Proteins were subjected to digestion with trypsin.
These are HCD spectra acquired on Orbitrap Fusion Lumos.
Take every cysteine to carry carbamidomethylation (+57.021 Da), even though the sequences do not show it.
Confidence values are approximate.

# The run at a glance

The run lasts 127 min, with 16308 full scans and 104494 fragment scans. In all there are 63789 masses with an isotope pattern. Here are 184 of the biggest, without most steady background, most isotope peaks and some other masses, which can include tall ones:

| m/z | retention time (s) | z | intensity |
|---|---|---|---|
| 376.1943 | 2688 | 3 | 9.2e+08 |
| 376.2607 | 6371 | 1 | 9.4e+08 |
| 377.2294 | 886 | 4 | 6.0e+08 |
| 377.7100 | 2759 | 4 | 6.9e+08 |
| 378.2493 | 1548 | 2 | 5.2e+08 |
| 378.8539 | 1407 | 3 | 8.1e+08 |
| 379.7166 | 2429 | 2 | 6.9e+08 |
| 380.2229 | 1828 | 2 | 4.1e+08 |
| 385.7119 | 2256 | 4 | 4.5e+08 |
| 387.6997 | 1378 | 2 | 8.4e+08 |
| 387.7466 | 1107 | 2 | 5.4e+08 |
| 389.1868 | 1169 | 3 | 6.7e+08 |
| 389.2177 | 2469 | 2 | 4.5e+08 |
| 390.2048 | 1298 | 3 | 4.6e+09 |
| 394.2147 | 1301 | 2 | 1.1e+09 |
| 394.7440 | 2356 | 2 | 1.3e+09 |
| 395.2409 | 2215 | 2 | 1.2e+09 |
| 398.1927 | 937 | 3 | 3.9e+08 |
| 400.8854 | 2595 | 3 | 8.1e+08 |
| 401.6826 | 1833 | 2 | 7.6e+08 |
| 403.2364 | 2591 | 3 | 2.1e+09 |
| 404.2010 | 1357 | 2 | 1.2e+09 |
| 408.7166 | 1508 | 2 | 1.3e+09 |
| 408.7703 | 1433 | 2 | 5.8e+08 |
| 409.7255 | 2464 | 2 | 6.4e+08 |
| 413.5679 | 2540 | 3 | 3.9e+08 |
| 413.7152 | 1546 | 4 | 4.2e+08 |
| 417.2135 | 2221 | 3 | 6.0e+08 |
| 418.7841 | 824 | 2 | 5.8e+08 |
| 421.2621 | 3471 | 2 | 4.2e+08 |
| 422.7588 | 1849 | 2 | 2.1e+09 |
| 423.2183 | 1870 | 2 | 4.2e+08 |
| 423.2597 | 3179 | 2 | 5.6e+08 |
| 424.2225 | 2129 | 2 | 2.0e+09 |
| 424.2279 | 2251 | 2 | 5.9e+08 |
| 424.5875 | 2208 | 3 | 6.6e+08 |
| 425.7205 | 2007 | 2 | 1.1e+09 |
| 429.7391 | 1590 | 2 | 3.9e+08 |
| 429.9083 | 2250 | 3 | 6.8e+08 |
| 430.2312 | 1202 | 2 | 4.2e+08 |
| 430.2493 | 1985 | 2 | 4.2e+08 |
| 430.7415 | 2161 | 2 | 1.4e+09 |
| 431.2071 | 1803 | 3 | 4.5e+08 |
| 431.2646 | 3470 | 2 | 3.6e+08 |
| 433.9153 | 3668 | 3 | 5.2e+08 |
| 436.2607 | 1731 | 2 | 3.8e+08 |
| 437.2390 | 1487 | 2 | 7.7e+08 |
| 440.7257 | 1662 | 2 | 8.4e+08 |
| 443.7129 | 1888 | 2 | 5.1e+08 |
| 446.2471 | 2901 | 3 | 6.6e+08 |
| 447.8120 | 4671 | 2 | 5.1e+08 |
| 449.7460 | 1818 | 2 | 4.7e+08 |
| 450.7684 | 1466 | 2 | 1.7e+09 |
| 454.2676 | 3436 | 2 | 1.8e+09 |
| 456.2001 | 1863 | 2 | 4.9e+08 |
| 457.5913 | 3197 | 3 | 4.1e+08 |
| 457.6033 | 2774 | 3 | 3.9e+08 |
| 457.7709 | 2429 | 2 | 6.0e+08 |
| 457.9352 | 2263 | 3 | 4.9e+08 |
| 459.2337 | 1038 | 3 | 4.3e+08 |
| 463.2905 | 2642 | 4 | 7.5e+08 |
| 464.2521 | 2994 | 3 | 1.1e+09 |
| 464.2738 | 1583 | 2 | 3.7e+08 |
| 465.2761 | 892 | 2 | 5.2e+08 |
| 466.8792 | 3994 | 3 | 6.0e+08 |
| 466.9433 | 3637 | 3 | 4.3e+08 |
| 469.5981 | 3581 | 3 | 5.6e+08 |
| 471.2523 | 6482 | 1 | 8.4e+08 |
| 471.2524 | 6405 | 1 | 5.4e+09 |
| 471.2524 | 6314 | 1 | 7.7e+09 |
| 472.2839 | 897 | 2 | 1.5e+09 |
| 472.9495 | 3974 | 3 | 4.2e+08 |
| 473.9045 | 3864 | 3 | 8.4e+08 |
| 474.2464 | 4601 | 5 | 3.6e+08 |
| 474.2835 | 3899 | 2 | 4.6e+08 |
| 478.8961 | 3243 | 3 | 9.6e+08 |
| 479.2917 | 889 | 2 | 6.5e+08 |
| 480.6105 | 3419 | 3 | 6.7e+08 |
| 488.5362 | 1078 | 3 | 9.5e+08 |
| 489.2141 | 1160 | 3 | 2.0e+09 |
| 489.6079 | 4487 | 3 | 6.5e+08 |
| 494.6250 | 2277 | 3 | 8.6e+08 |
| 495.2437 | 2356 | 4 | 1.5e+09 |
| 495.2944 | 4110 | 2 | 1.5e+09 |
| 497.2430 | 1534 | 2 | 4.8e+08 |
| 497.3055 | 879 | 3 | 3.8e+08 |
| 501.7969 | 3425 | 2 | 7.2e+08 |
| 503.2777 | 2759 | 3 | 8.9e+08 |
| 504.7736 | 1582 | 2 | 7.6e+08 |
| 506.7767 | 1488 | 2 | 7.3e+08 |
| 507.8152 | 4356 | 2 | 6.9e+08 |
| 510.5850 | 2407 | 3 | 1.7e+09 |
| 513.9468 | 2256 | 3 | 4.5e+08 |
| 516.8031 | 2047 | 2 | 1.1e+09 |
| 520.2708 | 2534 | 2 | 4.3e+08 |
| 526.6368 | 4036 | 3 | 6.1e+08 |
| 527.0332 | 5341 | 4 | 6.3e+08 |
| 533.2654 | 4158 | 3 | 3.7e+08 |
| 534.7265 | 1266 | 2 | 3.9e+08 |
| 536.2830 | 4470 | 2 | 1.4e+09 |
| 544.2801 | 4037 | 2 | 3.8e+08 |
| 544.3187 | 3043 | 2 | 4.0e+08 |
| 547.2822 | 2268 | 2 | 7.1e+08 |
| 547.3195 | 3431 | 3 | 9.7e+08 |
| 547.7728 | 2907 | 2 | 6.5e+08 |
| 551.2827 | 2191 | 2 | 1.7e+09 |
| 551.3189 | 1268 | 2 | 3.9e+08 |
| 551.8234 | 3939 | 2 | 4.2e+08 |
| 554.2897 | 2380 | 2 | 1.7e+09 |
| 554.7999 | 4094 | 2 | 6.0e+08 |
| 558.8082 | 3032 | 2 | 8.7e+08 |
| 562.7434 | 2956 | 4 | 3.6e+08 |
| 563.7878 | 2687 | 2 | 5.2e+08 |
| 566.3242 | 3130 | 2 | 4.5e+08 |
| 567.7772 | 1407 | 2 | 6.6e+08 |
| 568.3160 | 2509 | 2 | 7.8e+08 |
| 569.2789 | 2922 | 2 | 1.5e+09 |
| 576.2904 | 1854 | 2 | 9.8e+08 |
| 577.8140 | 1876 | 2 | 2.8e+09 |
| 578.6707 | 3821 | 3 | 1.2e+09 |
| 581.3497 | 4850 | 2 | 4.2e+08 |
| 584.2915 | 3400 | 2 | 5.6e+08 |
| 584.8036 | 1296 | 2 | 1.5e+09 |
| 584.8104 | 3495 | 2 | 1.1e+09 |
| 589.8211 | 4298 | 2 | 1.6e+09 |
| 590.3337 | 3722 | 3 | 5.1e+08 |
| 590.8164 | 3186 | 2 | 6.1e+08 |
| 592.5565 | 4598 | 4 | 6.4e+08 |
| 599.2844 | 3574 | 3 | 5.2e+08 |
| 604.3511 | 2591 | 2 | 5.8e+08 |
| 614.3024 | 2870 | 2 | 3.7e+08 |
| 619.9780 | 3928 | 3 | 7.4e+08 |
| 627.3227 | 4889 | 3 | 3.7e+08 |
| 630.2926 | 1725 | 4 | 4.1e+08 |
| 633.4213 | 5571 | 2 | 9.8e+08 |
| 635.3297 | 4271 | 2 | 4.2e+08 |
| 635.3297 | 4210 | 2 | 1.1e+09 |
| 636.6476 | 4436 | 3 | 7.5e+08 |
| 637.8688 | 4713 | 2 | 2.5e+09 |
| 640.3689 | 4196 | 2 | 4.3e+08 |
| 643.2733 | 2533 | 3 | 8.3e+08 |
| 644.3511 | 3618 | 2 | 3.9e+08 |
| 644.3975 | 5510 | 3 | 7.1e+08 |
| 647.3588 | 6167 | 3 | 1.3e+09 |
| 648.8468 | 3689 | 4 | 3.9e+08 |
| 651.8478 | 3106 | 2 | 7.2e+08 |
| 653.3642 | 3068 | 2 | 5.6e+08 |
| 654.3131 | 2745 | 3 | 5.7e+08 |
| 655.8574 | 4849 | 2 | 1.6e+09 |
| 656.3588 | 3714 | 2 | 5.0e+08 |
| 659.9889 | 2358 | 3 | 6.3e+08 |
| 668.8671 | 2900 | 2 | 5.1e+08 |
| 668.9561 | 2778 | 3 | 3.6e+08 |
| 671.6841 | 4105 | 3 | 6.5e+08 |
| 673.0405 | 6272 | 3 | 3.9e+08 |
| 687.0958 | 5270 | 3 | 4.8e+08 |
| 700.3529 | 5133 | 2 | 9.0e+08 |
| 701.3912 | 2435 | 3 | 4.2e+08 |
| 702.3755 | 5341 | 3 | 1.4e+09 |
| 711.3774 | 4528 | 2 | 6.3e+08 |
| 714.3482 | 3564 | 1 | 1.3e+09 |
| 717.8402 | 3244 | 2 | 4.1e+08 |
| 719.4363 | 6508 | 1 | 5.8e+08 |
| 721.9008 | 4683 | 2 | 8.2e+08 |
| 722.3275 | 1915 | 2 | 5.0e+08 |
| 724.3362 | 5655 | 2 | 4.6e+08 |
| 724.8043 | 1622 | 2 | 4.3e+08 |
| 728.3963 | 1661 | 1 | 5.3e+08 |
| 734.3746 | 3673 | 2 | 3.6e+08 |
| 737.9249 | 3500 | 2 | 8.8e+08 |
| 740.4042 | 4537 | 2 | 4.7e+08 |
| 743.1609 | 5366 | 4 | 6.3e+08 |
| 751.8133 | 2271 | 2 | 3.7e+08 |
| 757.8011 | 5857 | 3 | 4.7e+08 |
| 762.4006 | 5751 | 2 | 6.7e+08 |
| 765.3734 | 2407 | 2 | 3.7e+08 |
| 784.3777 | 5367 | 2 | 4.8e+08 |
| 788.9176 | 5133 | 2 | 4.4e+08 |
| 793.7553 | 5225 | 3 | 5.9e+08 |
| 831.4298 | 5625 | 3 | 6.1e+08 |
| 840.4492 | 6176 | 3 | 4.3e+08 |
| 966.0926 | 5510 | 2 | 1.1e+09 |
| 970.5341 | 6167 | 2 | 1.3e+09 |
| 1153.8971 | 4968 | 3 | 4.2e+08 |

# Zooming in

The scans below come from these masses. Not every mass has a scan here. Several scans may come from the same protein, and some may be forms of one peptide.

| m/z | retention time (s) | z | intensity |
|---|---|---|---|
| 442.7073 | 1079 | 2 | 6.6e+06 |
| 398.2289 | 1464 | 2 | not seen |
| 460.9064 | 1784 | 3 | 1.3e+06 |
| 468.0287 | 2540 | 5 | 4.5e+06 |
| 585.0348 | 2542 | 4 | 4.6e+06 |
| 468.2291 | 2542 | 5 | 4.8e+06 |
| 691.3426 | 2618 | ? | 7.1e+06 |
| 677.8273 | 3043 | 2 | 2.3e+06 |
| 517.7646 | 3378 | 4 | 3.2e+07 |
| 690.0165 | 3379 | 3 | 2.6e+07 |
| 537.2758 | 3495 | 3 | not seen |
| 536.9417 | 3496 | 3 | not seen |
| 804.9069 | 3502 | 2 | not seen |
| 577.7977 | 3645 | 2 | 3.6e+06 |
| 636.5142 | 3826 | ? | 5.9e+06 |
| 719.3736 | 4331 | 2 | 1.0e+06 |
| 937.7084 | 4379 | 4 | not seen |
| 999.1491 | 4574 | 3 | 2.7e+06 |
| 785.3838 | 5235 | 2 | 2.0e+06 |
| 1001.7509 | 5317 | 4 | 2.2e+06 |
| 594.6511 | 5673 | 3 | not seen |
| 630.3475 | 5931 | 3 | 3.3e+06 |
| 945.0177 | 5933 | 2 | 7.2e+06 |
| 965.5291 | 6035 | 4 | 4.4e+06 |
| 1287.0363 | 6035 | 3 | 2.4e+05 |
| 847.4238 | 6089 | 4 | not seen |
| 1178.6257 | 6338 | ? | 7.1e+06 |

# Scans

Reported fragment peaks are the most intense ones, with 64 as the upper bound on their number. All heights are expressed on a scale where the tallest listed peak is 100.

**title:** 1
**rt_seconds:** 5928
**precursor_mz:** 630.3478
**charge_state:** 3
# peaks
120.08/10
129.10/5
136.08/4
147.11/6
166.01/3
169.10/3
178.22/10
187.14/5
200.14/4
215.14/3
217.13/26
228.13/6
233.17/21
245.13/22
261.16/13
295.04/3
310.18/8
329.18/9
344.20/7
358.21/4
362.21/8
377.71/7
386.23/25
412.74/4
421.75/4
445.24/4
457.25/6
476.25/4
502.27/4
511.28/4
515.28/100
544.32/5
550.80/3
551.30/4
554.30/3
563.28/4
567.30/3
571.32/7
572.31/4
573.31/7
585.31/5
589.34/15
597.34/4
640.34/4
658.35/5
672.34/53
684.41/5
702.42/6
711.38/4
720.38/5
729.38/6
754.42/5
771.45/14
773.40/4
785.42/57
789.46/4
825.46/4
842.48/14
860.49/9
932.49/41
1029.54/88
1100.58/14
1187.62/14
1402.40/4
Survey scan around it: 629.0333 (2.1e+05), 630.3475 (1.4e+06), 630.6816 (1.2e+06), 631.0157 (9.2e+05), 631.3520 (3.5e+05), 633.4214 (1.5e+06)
Sequence: IFTLNLSAPFISQFYK
Estimated probability: 98%
Peak identities:
120.08,F immonium
129.10,y1-H2O
136.08,Y immonium
147.11,y1
169.10,internal AP
187.14,internal TL-CO
200.14,internal LN-CO
215.14,internal TL
217.13,internal PF-CO
228.13,internal LN
233.17,a2
245.13,internal PF
261.16,b2
310.18,y2
329.18,internal TLN
344.20,b3-H2O
358.21,internal PFI
362.21,b3
445.24,internal PFIS
457.25,y3
476.25,internal FTLN
515.28,y8^2+
550.80,y9^2+
551.30,y9^2+ 13C
571.32,b5-H2O
572.31,b5-NH3
573.31,internal PFISQ
585.31,y4
589.34,b5
672.34,y5
684.41,b6-H2O
702.42,b6
720.38,internal PFISQF
771.45,b7-H2O
785.42,y6
789.46,b7
842.48,b8-H2O
860.49,b8
932.49,y7
1029.54,y8
1100.58,y9
1187.62,y10

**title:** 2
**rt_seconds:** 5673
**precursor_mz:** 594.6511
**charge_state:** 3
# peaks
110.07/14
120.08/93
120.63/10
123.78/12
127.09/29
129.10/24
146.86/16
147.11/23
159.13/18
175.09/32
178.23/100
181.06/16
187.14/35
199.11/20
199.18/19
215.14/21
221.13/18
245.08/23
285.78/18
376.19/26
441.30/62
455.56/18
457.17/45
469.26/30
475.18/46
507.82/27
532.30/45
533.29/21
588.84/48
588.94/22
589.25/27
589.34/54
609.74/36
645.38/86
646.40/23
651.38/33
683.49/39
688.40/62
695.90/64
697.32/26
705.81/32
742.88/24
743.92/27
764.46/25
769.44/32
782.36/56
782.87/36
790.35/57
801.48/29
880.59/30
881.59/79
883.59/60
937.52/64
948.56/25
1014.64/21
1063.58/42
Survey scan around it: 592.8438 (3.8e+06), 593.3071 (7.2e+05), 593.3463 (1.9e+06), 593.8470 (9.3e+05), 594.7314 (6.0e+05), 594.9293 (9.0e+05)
Sequence: EDFTLLDFINAVKEK
Estimated probability: 99%
Peak identities:
120.08,F immonium
129.10,y1-H2O
147.11,y1
245.08,b2
475.18,b4-H2O
532.30,y9^2+
588.84,y10^2+
589.34,y10^2+ 13C
645.38,y11^2+
688.40,y6
695.90,y12^2+
769.44,y13^2+
801.48,y7
948.56,y8
1063.58,y9

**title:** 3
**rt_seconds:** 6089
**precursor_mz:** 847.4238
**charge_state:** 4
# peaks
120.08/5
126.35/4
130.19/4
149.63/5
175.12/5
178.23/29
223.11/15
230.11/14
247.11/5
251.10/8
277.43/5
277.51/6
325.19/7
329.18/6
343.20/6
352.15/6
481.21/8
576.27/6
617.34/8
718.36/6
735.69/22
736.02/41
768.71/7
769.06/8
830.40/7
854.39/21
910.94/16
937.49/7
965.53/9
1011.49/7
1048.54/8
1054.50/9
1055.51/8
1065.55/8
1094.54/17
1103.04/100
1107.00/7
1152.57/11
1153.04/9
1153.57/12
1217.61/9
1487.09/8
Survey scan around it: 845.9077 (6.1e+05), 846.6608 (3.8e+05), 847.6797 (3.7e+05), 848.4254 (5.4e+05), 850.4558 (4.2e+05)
Sequence: SYTFELLTQVPSSILDLVDDHHGSN[+0.9840]GGQTVR
Estimated probability: 75%
Also possible: something unlisted (25%)
Peak identities:
120.08,F immonium
175.12,y1
223.11,a2
230.11,internal TQ
251.10,b2
325.19,internal QVP
329.18,internal TQV
343.20,internal LTQ
352.15,b3
481.21,b4-H2O
617.34,y6
735.69,y21^3+
736.02,y21^3+ 13C
768.71,y22^3+
854.39,y16^2+
910.94,y17^2+
1054.50,y20^2+
1094.54,y21-NH3^2+
1103.04,y21^2+
1152.57,y22^2+

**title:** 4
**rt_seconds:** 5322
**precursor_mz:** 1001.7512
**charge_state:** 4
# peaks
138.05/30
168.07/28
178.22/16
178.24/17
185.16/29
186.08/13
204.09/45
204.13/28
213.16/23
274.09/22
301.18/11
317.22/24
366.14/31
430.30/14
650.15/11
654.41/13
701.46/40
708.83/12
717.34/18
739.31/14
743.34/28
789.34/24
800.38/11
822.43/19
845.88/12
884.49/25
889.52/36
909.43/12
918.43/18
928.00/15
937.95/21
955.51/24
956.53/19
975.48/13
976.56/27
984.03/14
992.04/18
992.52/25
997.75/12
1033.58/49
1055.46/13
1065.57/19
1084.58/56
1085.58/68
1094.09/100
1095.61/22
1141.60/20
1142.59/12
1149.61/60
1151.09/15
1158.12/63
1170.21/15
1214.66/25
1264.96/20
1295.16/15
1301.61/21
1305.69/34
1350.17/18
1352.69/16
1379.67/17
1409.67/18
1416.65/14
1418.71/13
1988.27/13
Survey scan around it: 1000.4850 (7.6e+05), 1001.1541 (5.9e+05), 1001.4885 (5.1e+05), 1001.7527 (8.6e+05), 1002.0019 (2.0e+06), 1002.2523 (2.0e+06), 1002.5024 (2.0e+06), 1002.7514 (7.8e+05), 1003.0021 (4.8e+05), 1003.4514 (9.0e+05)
Sequence: VLDAVRTEAEGCDCLQGFQLVHSLGGGTGSGMGTLLLGK
Estimated probability: 99%
Peak identities:
185.16,a2
204.13,y2
213.16,b2
317.22,y3
430.30,y4
701.46,y7
708.83,b13^2+
884.49,b8
889.52,y9
909.43,b16^2+
928.00,y20^2+
955.51,b9
976.56,y10
992.04,y21^2+
1033.58,y11
1065.57,y22^2+
1084.58,b10
1085.58,y23-NH3^2+
1094.09,y23^2+
1141.60,b11
1149.61,y24-NH3^2+
1158.12,y24^2+
1214.66,y25^2+
1301.61,b12
1305.69,y15
1350.17,b24^2+
1416.65,b13

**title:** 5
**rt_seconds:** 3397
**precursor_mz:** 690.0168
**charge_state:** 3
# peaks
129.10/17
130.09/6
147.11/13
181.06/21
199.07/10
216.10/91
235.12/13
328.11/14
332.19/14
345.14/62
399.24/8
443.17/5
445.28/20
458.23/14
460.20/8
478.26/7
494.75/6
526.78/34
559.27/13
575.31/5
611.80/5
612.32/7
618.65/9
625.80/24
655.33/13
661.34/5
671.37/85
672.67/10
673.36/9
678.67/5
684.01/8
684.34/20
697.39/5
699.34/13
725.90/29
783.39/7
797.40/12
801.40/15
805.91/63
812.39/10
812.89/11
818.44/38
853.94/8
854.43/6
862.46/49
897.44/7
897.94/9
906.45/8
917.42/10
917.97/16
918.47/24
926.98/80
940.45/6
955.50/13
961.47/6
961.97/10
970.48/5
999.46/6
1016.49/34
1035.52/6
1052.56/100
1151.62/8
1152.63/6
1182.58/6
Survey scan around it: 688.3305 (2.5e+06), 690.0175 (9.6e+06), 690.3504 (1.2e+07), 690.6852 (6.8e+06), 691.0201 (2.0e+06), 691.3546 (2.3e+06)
Sequence: SQELCGNKVPHFPEIGQK
Estimated probability: 99%
Peak identities:
129.10,y1-H2O
130.09,y1-NH3
147.11,y1
199.07,b2-NH3
216.10,b2
235.12,internal PH
328.11,b3-NH3
332.19,y3
345.14,b3
399.24,internal GNKV
445.28,y4
458.23,b4
460.20,internal CGNK
478.26,y8^2+
526.78,y9^2+
575.31,y15^3+
625.80,b11^2+
671.37,y6
684.01,parent-H2O^3+
684.34,parent-NH3^3+
697.39,y12^2+
699.34,b12^2+
725.90,y13^2+
797.40,y14-NH3^2+
805.91,y14^2+
812.39,b14^2+
812.89,b14^2+ 13C
818.44,y7
853.94,y15-NH3^2+
862.46,y15^2+
897.44,b16^2+
897.94,b16^2+ 13C
917.42,b8
917.97,y16-H2O^2+
918.47,y16-NH3^2+
926.98,y16^2+
955.50,y8
961.47,b17^2+
961.97,b17^2+ 13C
999.46,b9-NH3
1016.49,b9
1052.56,y9
1151.62,y10

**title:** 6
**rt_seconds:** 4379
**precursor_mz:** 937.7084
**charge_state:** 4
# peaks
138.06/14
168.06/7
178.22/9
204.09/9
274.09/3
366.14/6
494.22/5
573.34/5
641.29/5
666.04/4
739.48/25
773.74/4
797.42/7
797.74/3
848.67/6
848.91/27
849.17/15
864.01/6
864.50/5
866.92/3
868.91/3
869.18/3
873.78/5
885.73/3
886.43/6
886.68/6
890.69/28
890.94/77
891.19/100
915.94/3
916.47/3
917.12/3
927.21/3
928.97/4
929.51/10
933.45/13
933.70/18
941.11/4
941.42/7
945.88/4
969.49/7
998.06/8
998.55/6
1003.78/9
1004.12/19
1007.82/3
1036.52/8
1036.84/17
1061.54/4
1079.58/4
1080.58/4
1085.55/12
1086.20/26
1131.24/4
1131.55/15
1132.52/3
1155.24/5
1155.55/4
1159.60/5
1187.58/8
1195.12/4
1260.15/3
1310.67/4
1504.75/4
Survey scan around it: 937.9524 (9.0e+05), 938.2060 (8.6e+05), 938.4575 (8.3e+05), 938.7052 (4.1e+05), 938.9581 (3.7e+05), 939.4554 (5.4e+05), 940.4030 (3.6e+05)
Sequence: GMPAHFSDSAQTEACYHMLSRPQPPPDPLLLQR
Estimated probability: 90%
Peak identities:
494.22,b5
573.34,y10^2+
641.29,b6
739.48,y6
864.01,y15^2+
873.78,y22^3+
890.69,y31^4+
890.94,y31^4+ 13C
891.19,y31^4+ 13C2
916.47,y23^3+
929.51,y16^2+
933.45,parent-NH3^4+
933.70,parent-NH3^4+ 13C
945.88,b17^2+
998.06,y17^2+
1003.78,b27^3+
1004.12,b27^3+ 13C
1036.52,y27^3+
1079.58,y18^2+
1085.55,y28^3+
1131.24,y29^3+
1159.60,y19^2+
1195.12,y20^2+

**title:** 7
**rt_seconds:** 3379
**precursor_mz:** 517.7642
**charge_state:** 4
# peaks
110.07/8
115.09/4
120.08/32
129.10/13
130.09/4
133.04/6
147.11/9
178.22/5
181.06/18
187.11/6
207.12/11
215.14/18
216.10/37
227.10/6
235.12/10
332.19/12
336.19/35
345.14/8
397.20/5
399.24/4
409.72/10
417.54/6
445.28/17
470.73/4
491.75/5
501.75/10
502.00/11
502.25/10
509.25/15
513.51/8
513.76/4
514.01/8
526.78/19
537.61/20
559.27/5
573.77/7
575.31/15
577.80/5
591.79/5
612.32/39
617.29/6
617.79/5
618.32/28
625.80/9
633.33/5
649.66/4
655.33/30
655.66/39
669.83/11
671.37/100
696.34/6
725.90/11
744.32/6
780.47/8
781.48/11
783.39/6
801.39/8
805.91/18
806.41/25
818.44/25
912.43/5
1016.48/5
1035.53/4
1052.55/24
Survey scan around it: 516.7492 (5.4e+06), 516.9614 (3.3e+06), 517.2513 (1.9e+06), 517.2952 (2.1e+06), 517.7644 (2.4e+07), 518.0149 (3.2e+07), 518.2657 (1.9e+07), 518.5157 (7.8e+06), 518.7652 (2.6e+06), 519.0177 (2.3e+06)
Same neutral mass as scan 5, at another charge and at about the same time. The peaks in common include scan 5's y4, y6, y7, y9, y9^2+, y13^2+, y14^2+ and y15^3+.
Sequence: SQELCGNKVPHFPEIGQK
Estimated probability: 99%
Peak identities:
110.07,H immonium
120.08,F immonium
129.10,y1-H2O
130.09,y1-NH3
133.04,C(cam) immonium
147.11,y1
207.12,internal PH-CO
216.10,b2
227.10,internal PE
235.12,internal PH
332.19,y3
336.19,y6^2+
345.14,b3
399.24,internal GNKV
409.72,y7^2+
417.54,b11^3+
445.28,y4
513.51,parent-NH3^4+
526.78,y9^2+
537.61,y14^3+
575.31,y15^3+
617.29,b11-NH3^2+
618.32,y16^3+
625.80,b11^2+
671.37,y6
725.90,y13^2+
805.91,y14^2+
806.41,y14^2+ 13C
818.44,y7
1016.48,b9
1035.53,y9-NH3
1052.55,y9

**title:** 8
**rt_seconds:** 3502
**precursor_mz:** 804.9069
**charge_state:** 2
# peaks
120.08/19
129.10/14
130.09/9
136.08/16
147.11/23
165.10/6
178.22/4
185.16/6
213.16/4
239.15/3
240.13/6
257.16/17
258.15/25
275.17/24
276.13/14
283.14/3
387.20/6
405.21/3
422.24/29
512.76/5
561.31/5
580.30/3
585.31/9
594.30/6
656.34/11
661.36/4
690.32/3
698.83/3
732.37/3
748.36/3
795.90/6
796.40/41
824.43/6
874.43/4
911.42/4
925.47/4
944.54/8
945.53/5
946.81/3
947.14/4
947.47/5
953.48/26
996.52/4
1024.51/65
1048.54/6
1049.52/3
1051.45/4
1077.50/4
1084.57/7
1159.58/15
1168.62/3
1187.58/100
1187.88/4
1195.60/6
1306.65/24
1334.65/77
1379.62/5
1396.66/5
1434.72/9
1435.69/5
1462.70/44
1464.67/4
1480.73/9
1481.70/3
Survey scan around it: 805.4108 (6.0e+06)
Sequence: IVYREYEAYFQK
Estimated probability: 99%
Peak identities:
120.08,F immonium
129.10,y1-H2O
130.09,y1-NH3
136.08,Y immonium
147.11,y1
185.16,a2
213.16,b2
257.16,y2-H2O
258.15,y2-NH3
275.17,y2
276.13,internal FQ
405.21,y3-NH3
422.24,y3
512.76,b8^2+
585.31,y4
594.30,b9^2+
656.34,y5
661.36,b5
690.32,y10-NH3^2+
698.83,y10^2+
748.36,y11^2+
795.90,parent-H2O^2+
796.40,parent-NH3^2+
824.43,b6
953.48,b7
996.52,a8
1024.51,b8
1077.50,y8
1159.58,a9
1187.58,b9
1306.65,a10
1334.65,b10
1379.62,y10-NH3
1396.66,y10
1434.72,a11
1462.70,b11

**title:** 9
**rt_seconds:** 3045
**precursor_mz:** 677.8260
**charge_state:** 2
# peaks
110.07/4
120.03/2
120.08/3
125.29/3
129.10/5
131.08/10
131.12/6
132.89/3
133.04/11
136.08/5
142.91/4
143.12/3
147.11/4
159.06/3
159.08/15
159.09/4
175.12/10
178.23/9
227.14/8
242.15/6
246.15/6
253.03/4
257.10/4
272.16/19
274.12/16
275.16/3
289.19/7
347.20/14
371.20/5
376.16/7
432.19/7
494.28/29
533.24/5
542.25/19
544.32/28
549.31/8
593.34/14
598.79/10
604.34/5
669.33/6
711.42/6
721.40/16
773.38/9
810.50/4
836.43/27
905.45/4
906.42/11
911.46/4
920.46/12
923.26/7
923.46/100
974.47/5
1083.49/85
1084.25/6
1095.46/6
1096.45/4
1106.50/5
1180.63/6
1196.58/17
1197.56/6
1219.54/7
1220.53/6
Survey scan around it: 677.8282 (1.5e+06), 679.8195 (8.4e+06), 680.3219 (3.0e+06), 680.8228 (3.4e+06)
Sequence: SALCSDQVFTAR
Estimated probability: 99%
Peak identities:
120.08,F immonium
131.08,a2
133.04,C(cam) immonium
159.08,b2
175.12,y1
246.15,y2
272.16,b3
274.12,internal LC
347.20,y3
432.19,b4
494.28,y4
533.24,y9-H2O^2+
542.25,y9^2+
593.34,y5
598.79,y10^2+
721.40,y6
836.43,y7
905.45,y8-H2O
923.46,y8
1083.49,y9
1196.58,y10

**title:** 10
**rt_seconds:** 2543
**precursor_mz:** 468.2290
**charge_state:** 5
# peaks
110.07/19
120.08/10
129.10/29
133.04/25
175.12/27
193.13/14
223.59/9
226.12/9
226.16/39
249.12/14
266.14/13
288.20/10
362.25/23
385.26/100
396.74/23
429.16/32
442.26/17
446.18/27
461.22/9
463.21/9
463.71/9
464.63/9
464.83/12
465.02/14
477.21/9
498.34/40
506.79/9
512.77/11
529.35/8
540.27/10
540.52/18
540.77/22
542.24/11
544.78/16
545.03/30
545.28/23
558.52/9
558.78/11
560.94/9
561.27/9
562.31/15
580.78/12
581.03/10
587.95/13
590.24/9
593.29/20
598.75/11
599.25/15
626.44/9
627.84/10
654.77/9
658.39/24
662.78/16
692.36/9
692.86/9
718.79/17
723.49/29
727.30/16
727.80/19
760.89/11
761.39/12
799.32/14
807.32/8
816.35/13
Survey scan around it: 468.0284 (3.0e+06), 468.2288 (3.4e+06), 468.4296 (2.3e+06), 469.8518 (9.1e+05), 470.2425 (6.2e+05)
Sequence: CERLPCHENQECPKLPLR at M+1
Estimated probability: 99%
Peak identities:
110.07,H immonium
133.04,a1
175.12,y1
193.13,y3^2+
223.59,b3^2+
226.16,internal PK
288.20,y2
362.25,y6^2+
385.26,y3
429.16,b3-NH3
442.26,y7^2+
446.18,b3
464.63,parent-NH3^5+
464.83,parent-NH3^5+ 13C
477.21,b7^2+
498.34,y4
506.79,y8^2+
542.24,b4-NH3
560.94,y13^3+
562.31,y9-NH3^2+
590.24,b9-NH3^2+
593.29,y14^3+
598.75,b9^2+
599.25,b9^2+ 13C
626.44,y5
627.84,y10^2+
662.78,b10^2+
692.36,y11^2+
692.86,y11^2+ 13C
718.79,b11-NH3^2+
723.49,y6
727.30,b11^2+
727.80,b11^2+ 13C
760.89,y12^2+
761.39,y12^2+ 13C
799.32,b6-NH3
807.32,b12^2+
816.35,b6

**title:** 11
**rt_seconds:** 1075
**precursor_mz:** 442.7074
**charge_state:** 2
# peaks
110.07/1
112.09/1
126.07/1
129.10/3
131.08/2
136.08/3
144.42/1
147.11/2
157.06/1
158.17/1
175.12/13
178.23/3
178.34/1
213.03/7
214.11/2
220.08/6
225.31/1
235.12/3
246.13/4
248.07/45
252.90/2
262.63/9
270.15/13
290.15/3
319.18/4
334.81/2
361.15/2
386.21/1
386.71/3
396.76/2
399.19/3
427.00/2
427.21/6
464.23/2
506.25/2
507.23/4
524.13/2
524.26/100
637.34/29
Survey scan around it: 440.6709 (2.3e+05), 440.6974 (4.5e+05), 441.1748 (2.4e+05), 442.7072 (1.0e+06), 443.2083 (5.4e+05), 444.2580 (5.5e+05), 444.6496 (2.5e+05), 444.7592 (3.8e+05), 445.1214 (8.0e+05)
Sequence: SCLPHDR
Estimated probability: 99%
Peak identities:
110.07,H immonium
112.09,R-NH3 immonium
175.12,y1
220.08,a2
235.12,internal PH
248.07,b2
262.63,y4^2+
290.15,y2
319.18,y5^2+
361.15,b3
399.19,y6^2+
427.21,y3
506.25,y4-H2O
507.23,y4-NH3
524.26,y4
637.34,y5

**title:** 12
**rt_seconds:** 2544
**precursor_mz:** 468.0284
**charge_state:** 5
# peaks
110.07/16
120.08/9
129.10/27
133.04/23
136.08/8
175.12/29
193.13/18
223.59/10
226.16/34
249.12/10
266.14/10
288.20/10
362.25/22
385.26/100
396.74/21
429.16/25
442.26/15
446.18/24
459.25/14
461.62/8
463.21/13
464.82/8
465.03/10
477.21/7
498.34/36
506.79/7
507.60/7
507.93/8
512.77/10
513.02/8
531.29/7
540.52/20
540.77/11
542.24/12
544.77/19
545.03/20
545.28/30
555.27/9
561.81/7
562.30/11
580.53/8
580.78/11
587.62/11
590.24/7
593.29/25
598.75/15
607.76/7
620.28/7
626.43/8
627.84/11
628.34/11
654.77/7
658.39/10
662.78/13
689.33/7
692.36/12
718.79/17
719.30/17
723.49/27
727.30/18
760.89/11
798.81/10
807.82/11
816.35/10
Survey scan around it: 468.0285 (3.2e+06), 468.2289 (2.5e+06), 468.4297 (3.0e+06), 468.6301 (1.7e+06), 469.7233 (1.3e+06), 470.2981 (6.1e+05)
Sequence: CERLPCHENQECPKLPLR
Estimated probability: 99%
Peak identities:
110.07,H immonium
133.04,a1
175.12,y1
193.13,y3^2+
223.59,b3^2+
226.16,internal PK
288.20,y2
362.25,y6^2+
385.26,y3
429.16,b3-NH3
442.26,y7^2+
446.18,b3
477.21,b7^2+
498.34,y4
506.79,y8^2+
507.60,y12^3+
507.93,y12^3+ 13C
542.24,b4-NH3
561.81,y9-H2O^2+
562.30,y9-NH3^2+
590.24,b9-NH3^2+
593.29,y14^3+
598.75,b9^2+
626.43,y5
627.84,y10^2+
628.34,y10^2+ 13C
662.78,b10^2+
692.36,y11^2+
718.79,b11-NH3^2+
723.49,y6
727.30,b11^2+
760.89,y12^2+
798.81,b12-NH3^2+
816.35,b6

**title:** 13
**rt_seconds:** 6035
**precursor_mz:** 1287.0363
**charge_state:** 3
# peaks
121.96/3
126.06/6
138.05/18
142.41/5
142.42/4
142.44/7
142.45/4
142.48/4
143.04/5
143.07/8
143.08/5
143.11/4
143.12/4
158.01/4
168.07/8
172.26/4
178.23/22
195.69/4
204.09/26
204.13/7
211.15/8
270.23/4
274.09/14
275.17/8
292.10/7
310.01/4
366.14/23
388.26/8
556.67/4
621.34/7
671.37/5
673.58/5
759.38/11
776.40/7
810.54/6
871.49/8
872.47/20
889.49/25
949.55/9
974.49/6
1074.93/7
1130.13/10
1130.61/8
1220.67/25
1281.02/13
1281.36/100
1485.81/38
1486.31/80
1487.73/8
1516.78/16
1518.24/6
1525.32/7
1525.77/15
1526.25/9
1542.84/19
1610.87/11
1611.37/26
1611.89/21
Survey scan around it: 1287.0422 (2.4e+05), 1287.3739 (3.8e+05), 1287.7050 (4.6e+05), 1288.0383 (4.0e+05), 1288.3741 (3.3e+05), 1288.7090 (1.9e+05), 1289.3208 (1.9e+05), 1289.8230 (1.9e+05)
Sequence: QAPQTIHLPSGEILDVFDAAERYQQAGLPLIVLAGK
Estimated probability: 90%
Peak identities:
204.13,y2
211.15,internal LP
275.17,y3
388.26,y4
621.34,b6-H2O
759.38,b7-NH3
776.40,b7
810.54,y8
871.49,b8-H2O
872.47,b8-NH3
889.49,b8
949.55,y18^2+
1130.13,y21^2+
1281.02,parent-H2O^3+
1281.36,parent-NH3^3+
1485.81,b14
1516.78,b28-NH3^2+
1610.87,y30^2+
1611.37,y30^2+ 13C

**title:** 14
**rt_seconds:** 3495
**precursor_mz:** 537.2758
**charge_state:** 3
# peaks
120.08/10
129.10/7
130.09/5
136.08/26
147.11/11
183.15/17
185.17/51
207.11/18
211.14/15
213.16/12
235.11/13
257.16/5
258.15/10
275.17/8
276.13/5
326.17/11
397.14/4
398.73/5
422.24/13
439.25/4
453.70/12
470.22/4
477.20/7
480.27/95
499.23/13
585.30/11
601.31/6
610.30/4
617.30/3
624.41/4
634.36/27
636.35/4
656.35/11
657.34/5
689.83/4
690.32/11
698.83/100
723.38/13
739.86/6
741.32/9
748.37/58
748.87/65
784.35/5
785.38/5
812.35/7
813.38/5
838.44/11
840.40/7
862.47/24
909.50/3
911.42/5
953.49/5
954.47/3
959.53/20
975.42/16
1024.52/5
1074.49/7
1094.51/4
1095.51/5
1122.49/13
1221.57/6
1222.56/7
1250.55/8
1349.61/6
Sequence: IVYREYEAYFQK at M+1
Estimated probability: 99%
Peak identities:
120.08,F immonium
129.10,y1-H2O
130.09,y1-NH3
136.08,Y immonium
147.11,y1
185.17,a2
207.11,internal AY-CO
213.16,b2
235.11,internal AY
258.15,y2-NH3
275.17,y2
276.13,internal FQ
422.24,y3
585.30,y4
617.30,y9^2+
656.35,y5
689.83,y10-H2O^2+
690.32,y10-NH3^2+
698.83,y10^2+
739.86,y11-NH3^2+
748.37,y11^2+
748.87,y11^2+ 13C
785.38,y6
953.49,b7
1024.52,b8

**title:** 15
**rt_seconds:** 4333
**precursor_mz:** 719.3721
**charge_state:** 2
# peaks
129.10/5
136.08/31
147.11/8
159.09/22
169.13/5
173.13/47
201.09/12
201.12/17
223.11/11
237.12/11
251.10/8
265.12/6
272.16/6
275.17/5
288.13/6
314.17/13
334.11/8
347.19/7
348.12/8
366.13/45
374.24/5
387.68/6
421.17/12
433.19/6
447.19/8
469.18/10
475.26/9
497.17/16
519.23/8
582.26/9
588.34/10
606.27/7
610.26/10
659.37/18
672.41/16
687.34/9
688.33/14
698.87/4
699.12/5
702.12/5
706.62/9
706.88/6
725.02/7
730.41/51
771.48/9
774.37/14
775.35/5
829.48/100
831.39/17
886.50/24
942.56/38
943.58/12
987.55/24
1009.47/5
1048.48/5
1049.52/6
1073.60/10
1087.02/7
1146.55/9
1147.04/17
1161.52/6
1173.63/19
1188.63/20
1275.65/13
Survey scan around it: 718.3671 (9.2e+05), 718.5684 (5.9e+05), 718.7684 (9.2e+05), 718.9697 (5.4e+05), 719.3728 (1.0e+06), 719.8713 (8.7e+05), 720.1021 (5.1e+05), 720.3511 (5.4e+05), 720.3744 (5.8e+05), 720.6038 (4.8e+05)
Sequence: YTWTDVGQLVQK
Estimated probability: 99%
Peak identities:
129.10,y1-H2O
136.08,Y immonium
147.11,y1
159.09,W immonium
237.12,a2
265.12,b2
275.17,y2
374.24,y3
433.19,b3-H2O
672.41,y6
771.48,y7
886.50,y8
987.55,y9
1146.55,b10-NH3
1173.63,y10
Likely also present: YSDMIVAAIQAEK, 2+, precursor 719.87. Ions: b2 251.10, y3 347.19, b3 366.13, y4 475.26, b4 497.17, y5 588.34, b5 610.26, y6 659.37, y7 730.41, y8 829.48, y9 942.56, y11 1188.63

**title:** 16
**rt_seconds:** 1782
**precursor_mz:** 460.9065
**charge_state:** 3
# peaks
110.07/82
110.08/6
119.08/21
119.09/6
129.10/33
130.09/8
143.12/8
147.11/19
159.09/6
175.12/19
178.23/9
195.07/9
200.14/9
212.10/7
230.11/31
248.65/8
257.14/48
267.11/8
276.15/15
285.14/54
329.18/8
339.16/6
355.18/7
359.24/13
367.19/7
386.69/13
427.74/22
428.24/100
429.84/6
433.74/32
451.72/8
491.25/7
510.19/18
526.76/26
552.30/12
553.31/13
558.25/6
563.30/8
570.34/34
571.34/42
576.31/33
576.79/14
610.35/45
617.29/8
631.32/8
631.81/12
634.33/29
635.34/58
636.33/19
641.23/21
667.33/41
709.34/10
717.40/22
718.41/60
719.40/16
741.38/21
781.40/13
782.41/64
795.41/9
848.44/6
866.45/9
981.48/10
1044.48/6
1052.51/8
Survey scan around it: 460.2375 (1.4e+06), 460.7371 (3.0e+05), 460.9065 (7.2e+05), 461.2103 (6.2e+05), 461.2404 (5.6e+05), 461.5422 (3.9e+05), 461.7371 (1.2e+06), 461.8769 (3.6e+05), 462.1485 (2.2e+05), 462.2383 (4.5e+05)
Sequence: TQVADAKN[+0.9840]YIEK
Estimated probability: 99%
Peak identities:
129.10,y1-H2O
130.09,y1-NH3
147.11,y1
212.10,b2-H2O
230.11,b2
276.15,y2
329.18,b3
433.74,y7^2+
491.25,y8^2+
526.76,y9^2+
552.30,y4
576.31,y10^2+
631.32,y11-H2O^2+
631.81,y11-NH3^2+
667.33,y5
795.41,y6
848.44,y7-H2O
866.45,y7
981.48,y8
1052.51,y9

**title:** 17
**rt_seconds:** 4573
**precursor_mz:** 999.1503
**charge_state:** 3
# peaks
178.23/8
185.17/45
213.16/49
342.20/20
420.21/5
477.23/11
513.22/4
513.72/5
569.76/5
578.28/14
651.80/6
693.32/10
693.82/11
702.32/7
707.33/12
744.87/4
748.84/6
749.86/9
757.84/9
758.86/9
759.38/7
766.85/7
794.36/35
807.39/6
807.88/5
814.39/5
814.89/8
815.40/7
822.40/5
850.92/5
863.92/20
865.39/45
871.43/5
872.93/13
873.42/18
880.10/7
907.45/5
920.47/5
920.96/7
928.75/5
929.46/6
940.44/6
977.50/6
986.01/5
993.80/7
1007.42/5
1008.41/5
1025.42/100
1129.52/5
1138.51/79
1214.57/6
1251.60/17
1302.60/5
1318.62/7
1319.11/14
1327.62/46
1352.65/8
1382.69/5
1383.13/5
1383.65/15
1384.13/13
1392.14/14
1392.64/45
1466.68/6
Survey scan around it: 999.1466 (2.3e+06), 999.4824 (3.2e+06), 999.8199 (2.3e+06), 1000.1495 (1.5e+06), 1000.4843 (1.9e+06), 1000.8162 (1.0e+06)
Sequence: LVEPEGIEREETFNTLLCASETGGSEK
Estimated probability: 99%
Peak identities:
185.17,a2
213.16,b2
342.20,b3
420.21,y4
477.23,y5
513.22,y10^2+
513.72,y10^2+ 13C
569.76,y11^2+
578.28,y6
707.33,y7
794.36,y8
822.40,b14^2+
863.92,b15-H2O^2+
865.39,y9
872.93,b15^2+
873.42,b15^2+ 13C
920.47,b16-H2O^2+
920.96,b16-NH3^2+
929.46,b16^2+
977.50,b17-NH3^2+
986.01,b17^2+
1007.42,y10-H2O
1025.42,y10
1129.52,y20^2+
1138.51,y11
1214.57,y22^2+
1251.60,y12
1318.62,y24-H2O^2+
1319.11,y24-NH3^2+
1327.62,y24^2+
1352.65,y13
1382.69,b12
1383.13,y25-H2O^2+
1392.14,y25^2+
1392.64,y25^2+ 13C
1466.68,y14

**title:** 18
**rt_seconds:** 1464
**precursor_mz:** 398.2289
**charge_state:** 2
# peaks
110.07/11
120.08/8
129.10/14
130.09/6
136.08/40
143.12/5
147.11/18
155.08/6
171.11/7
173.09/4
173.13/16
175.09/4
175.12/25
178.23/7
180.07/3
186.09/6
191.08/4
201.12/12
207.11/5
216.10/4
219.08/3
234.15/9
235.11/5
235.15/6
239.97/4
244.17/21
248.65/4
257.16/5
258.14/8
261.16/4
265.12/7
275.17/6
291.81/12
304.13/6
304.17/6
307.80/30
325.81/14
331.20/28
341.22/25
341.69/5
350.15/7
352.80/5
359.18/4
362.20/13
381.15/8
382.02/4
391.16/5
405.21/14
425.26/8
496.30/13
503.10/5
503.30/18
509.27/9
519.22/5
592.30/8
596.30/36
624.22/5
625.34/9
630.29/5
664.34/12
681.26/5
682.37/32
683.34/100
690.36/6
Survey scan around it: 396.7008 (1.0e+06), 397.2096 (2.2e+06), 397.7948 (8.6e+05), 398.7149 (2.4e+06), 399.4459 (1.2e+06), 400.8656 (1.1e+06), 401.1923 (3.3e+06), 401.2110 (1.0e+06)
Sequence: LGEALHR
Estimated probability: 70%
Also possible: something unlisted (30%)
Peak identities:
110.07,H immonium
143.12,a2
171.11,b2
175.12,y1
248.65,y4^2+
304.17,y5-H2O^2+
341.69,y6^2+
425.26,y3
496.30,y4
625.34,y5
682.37,y6

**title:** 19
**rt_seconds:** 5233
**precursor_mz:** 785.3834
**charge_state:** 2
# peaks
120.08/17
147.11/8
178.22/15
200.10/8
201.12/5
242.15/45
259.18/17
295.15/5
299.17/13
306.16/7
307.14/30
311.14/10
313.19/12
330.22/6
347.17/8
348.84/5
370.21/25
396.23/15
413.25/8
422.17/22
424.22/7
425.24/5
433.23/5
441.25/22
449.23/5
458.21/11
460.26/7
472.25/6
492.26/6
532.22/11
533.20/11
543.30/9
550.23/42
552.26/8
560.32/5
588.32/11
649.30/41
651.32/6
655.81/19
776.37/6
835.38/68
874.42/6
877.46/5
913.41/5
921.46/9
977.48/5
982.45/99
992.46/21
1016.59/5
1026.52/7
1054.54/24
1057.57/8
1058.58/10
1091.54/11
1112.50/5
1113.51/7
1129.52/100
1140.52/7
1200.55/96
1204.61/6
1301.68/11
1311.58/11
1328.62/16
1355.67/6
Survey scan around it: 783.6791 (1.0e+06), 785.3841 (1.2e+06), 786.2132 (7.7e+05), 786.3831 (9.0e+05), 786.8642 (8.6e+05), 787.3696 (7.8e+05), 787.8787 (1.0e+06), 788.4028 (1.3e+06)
Sequence: AGLQAFFWVQDCK
Estimated probability: 99%
Peak identities:
120.08,F immonium
147.11,y1
200.10,internal QA
242.15,b3
295.15,internal FF
299.17,internal GLQ
307.14,y2
313.19,internal LQA
347.17,internal QAF
370.21,b4
413.25,a5
422.17,y3
424.22,b5-NH3
433.23,internal FWV
441.25,b5
460.26,internal LQAF
532.22,y4-H2O
533.20,y4-NH3
550.23,y4
560.32,a6
588.32,b6
649.30,y5
655.81,y10-H2O^2+
776.37,parent-H2O^2+
835.38,y6
921.46,b8
982.45,y7
1112.50,y8-NH3
1129.52,y8
1200.55,y9
1311.58,y10-NH3
1328.62,y10

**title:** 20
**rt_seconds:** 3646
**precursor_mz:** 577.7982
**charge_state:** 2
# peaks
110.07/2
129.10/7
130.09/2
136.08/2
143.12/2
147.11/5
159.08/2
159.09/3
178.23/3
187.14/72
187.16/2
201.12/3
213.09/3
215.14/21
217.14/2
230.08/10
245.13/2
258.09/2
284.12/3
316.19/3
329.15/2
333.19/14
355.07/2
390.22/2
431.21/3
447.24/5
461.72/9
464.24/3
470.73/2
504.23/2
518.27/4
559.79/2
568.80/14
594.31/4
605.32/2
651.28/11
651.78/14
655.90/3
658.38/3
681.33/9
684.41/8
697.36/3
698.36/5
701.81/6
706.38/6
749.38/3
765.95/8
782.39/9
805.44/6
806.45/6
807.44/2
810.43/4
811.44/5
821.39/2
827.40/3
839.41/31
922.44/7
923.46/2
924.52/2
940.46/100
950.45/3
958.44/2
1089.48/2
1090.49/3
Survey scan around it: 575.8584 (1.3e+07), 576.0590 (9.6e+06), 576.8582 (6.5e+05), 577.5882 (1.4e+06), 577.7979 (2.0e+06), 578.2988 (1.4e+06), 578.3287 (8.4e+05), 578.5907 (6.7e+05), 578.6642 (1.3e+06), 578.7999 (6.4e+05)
Sequence: TLTGTSFGGWK
Estimated probability: 99%
Peak identities:
129.10,y1-H2O
130.09,y1-NH3
147.11,y1
159.08,internal TG
159.09,W immonium
187.14,a2
215.14,b2
316.19,b3
333.19,y2
390.22,y3
447.24,y4
461.72,y9-H2O^2+
470.73,y9^2+
518.27,y10-H2O^2+
568.80,parent-H2O^2+
594.31,y5
681.33,y6
782.39,y7
821.39,y8-H2O
839.41,y8
922.44,y9-H2O
940.46,y9

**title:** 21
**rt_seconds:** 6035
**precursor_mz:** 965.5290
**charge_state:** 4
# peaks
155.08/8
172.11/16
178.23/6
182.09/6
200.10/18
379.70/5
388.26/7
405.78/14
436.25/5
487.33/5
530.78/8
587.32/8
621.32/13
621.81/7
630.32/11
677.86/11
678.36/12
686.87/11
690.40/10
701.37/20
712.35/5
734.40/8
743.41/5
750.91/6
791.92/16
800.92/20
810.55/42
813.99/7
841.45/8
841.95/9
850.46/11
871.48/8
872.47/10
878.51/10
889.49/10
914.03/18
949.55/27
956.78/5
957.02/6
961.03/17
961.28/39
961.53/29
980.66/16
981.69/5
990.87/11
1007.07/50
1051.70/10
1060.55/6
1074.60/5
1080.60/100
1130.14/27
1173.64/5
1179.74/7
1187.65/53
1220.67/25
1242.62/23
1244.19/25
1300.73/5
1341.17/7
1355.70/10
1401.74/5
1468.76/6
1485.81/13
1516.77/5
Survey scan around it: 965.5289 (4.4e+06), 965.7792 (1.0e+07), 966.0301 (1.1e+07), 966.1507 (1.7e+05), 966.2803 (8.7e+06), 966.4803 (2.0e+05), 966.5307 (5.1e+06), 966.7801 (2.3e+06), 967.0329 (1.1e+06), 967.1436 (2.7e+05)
Same neutral mass as scan 13, in a different charge state and at about the same time. Shared peaks include scan 13's b8, b14, y4, y8, y18^2+ and y21^2+.
Sequence: QAPQTIHLPSGEILDVFDAAERYQQAGLPLIVLAGK
Estimated probability: 99%
Peak identities:
172.11,a2
182.09,b2-H2O
200.10,b2
379.70,b7-H2O^2+
388.26,y4
405.78,y8^2+
436.25,b8-H2O^2+
487.33,y5
621.81,b12-NH3^2+
630.32,b12^2+
677.86,b13-H2O^2+
678.36,b13-NH3^2+
686.87,b13^2+
690.40,internal PQTIHL
734.40,b14-H2O^2+
743.41,b14^2+
791.92,b15-H2O^2+
800.92,b15^2+
810.55,y8
813.99,y15^2+
841.45,b16-H2O^2+
841.95,b16-NH3^2+
850.46,b16^2+
871.48,b8-H2O
872.47,b8-NH3
878.51,y16^2+
889.49,b8
914.03,y17^2+
949.55,y18^2+
961.03,parent-H2O^4+
961.28,parent-NH3^4+
961.53,parent-NH3^4+ 13C
980.66,y10
990.87,y28^3+
1007.07,y19^2+
1051.70,y11
1080.60,y20^2+
1130.14,y21^2+
1179.74,y12
1187.65,y22^2+
1220.67,y34^3+
1242.62,b12-NH3
1244.19,y23^2+
1300.73,y24^2+
1355.70,b13-NH3
1485.81,b14
1516.77,b28-NH3^2+

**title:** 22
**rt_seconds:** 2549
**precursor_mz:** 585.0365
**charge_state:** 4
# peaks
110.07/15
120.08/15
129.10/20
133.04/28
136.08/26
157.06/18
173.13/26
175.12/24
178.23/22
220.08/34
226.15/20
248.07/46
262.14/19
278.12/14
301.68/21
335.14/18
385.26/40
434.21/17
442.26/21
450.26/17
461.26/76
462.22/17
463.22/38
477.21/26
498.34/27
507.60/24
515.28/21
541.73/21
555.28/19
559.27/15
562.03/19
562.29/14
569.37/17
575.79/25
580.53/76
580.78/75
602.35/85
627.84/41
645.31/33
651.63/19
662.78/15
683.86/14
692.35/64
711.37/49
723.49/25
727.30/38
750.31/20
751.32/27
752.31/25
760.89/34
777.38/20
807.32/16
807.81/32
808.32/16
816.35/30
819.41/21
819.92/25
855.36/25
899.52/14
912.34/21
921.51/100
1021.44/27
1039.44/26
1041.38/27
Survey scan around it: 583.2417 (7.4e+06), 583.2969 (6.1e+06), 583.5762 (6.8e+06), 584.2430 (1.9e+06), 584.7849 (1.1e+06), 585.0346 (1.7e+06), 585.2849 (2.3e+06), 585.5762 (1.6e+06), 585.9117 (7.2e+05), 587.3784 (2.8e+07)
Sequence: CERLPCHENQECPKLPLR at M+1
Estimated probability: 99%
Peak identities:
110.07,H immonium
133.04,a1
175.12,y1
385.26,y3
442.26,y7^2+
477.21,b7^2+
498.34,y4
507.60,y12^3+
541.73,b8^2+
559.27,b4
580.53,parent-NH3^4+
580.78,parent-NH3^4+ 13C
627.84,y10^2+
662.78,b10^2+
692.35,y11^2+
723.49,y6
727.30,b11^2+
760.89,y12^2+
807.32,b12^2+
816.35,b6

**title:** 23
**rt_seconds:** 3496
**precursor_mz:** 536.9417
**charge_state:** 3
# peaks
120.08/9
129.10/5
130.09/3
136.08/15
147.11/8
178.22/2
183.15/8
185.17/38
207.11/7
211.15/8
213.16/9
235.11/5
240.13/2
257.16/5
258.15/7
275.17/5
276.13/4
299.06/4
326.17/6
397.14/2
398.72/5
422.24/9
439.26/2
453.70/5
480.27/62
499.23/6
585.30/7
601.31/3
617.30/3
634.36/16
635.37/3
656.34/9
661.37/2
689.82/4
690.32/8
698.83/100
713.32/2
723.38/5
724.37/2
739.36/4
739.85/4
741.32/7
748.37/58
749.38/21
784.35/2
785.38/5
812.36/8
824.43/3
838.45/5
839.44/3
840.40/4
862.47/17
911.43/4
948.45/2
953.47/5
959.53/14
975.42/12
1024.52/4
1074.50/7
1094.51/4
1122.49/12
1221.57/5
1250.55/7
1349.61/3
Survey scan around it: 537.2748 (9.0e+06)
Same neutral mass as scan 8, at another charge and at about the same time. The peaks in common include scan 8's b8, y1, y2, y3, y4, y5, y10^2+ and y11^2+.
Sequence: IVYREYEAYFQK
Estimated probability: 99%
Peak identities:
120.08,F immonium
129.10,y1-H2O
130.09,y1-NH3
136.08,Y immonium
147.11,y1
185.17,a2
207.11,internal AY-CO
213.16,b2
235.11,internal AY
257.16,y2-H2O
258.15,y2-NH3
275.17,y2
276.13,internal FQ
422.24,y3
585.30,y4
617.30,y9^2+
656.34,y5
661.37,b5
689.82,y10-H2O^2+
690.32,y10-NH3^2+
698.83,y10^2+
739.36,y11-H2O^2+
739.85,y11-NH3^2+
748.37,y11^2+
785.38,y6
824.43,b6
948.45,y7
953.47,b7
1024.52,b8

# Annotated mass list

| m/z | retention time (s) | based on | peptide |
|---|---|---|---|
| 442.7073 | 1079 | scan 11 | SCLPHDR |
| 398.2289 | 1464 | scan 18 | LGEALHR (uncertain) |
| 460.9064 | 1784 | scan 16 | TQVADAKN[+0.9840]YIEK |
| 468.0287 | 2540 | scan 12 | CERLPCHENQECPKLPLR |
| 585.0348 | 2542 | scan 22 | CERLPCHENQECPKLPLR at M+1 |
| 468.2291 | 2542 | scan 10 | CERLPCHENQECPKLPLR at M+1 |
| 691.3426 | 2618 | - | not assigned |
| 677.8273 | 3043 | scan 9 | SALCSDQVFTAR |
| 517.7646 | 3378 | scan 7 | SQELCGNKVPHFPEIGQK |
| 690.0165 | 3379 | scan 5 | SQELCGNKVPHFPEIGQK |
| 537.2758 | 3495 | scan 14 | IVYREYEAYFQK at M+1 |
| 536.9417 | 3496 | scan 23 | IVYREYEAYFQK |
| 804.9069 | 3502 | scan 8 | IVYREYEAYFQK |
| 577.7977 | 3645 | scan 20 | TLTGTSFGGWK |
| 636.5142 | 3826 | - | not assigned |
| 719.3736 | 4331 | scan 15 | YTWTDVGQLVQK |
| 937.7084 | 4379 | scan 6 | GMPAHFSDSAQTEACYHMLSRPQPPPDPLLLQR |
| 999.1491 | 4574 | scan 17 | LVEPEGIEREETFNTLLCASETGGSEK |
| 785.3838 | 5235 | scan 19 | AGLQAFFWVQDCK |
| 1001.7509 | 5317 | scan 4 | VLDAVRTEAEGCDCLQGFQLVHSLGGGTGSGMGTLLLGK |
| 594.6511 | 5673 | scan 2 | EDFTLLDFINAVKEK |
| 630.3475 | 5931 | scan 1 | IFTLNLSAPFISQFYK |
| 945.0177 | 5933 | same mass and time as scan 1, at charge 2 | IFTLNLSAPFISQFYK |
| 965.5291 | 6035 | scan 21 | QAPQTIHLPSGEILDVFDAAERYQQAGLPLIVLAGK |
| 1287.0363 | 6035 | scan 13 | QAPQTIHLPSGEILDVFDAAERYQQAGLPLIVLAGK |
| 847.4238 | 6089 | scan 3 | SYTFELLTQVPSSILDLVDDHHGSN[+0.9840]GGQTVR (uncertain) |
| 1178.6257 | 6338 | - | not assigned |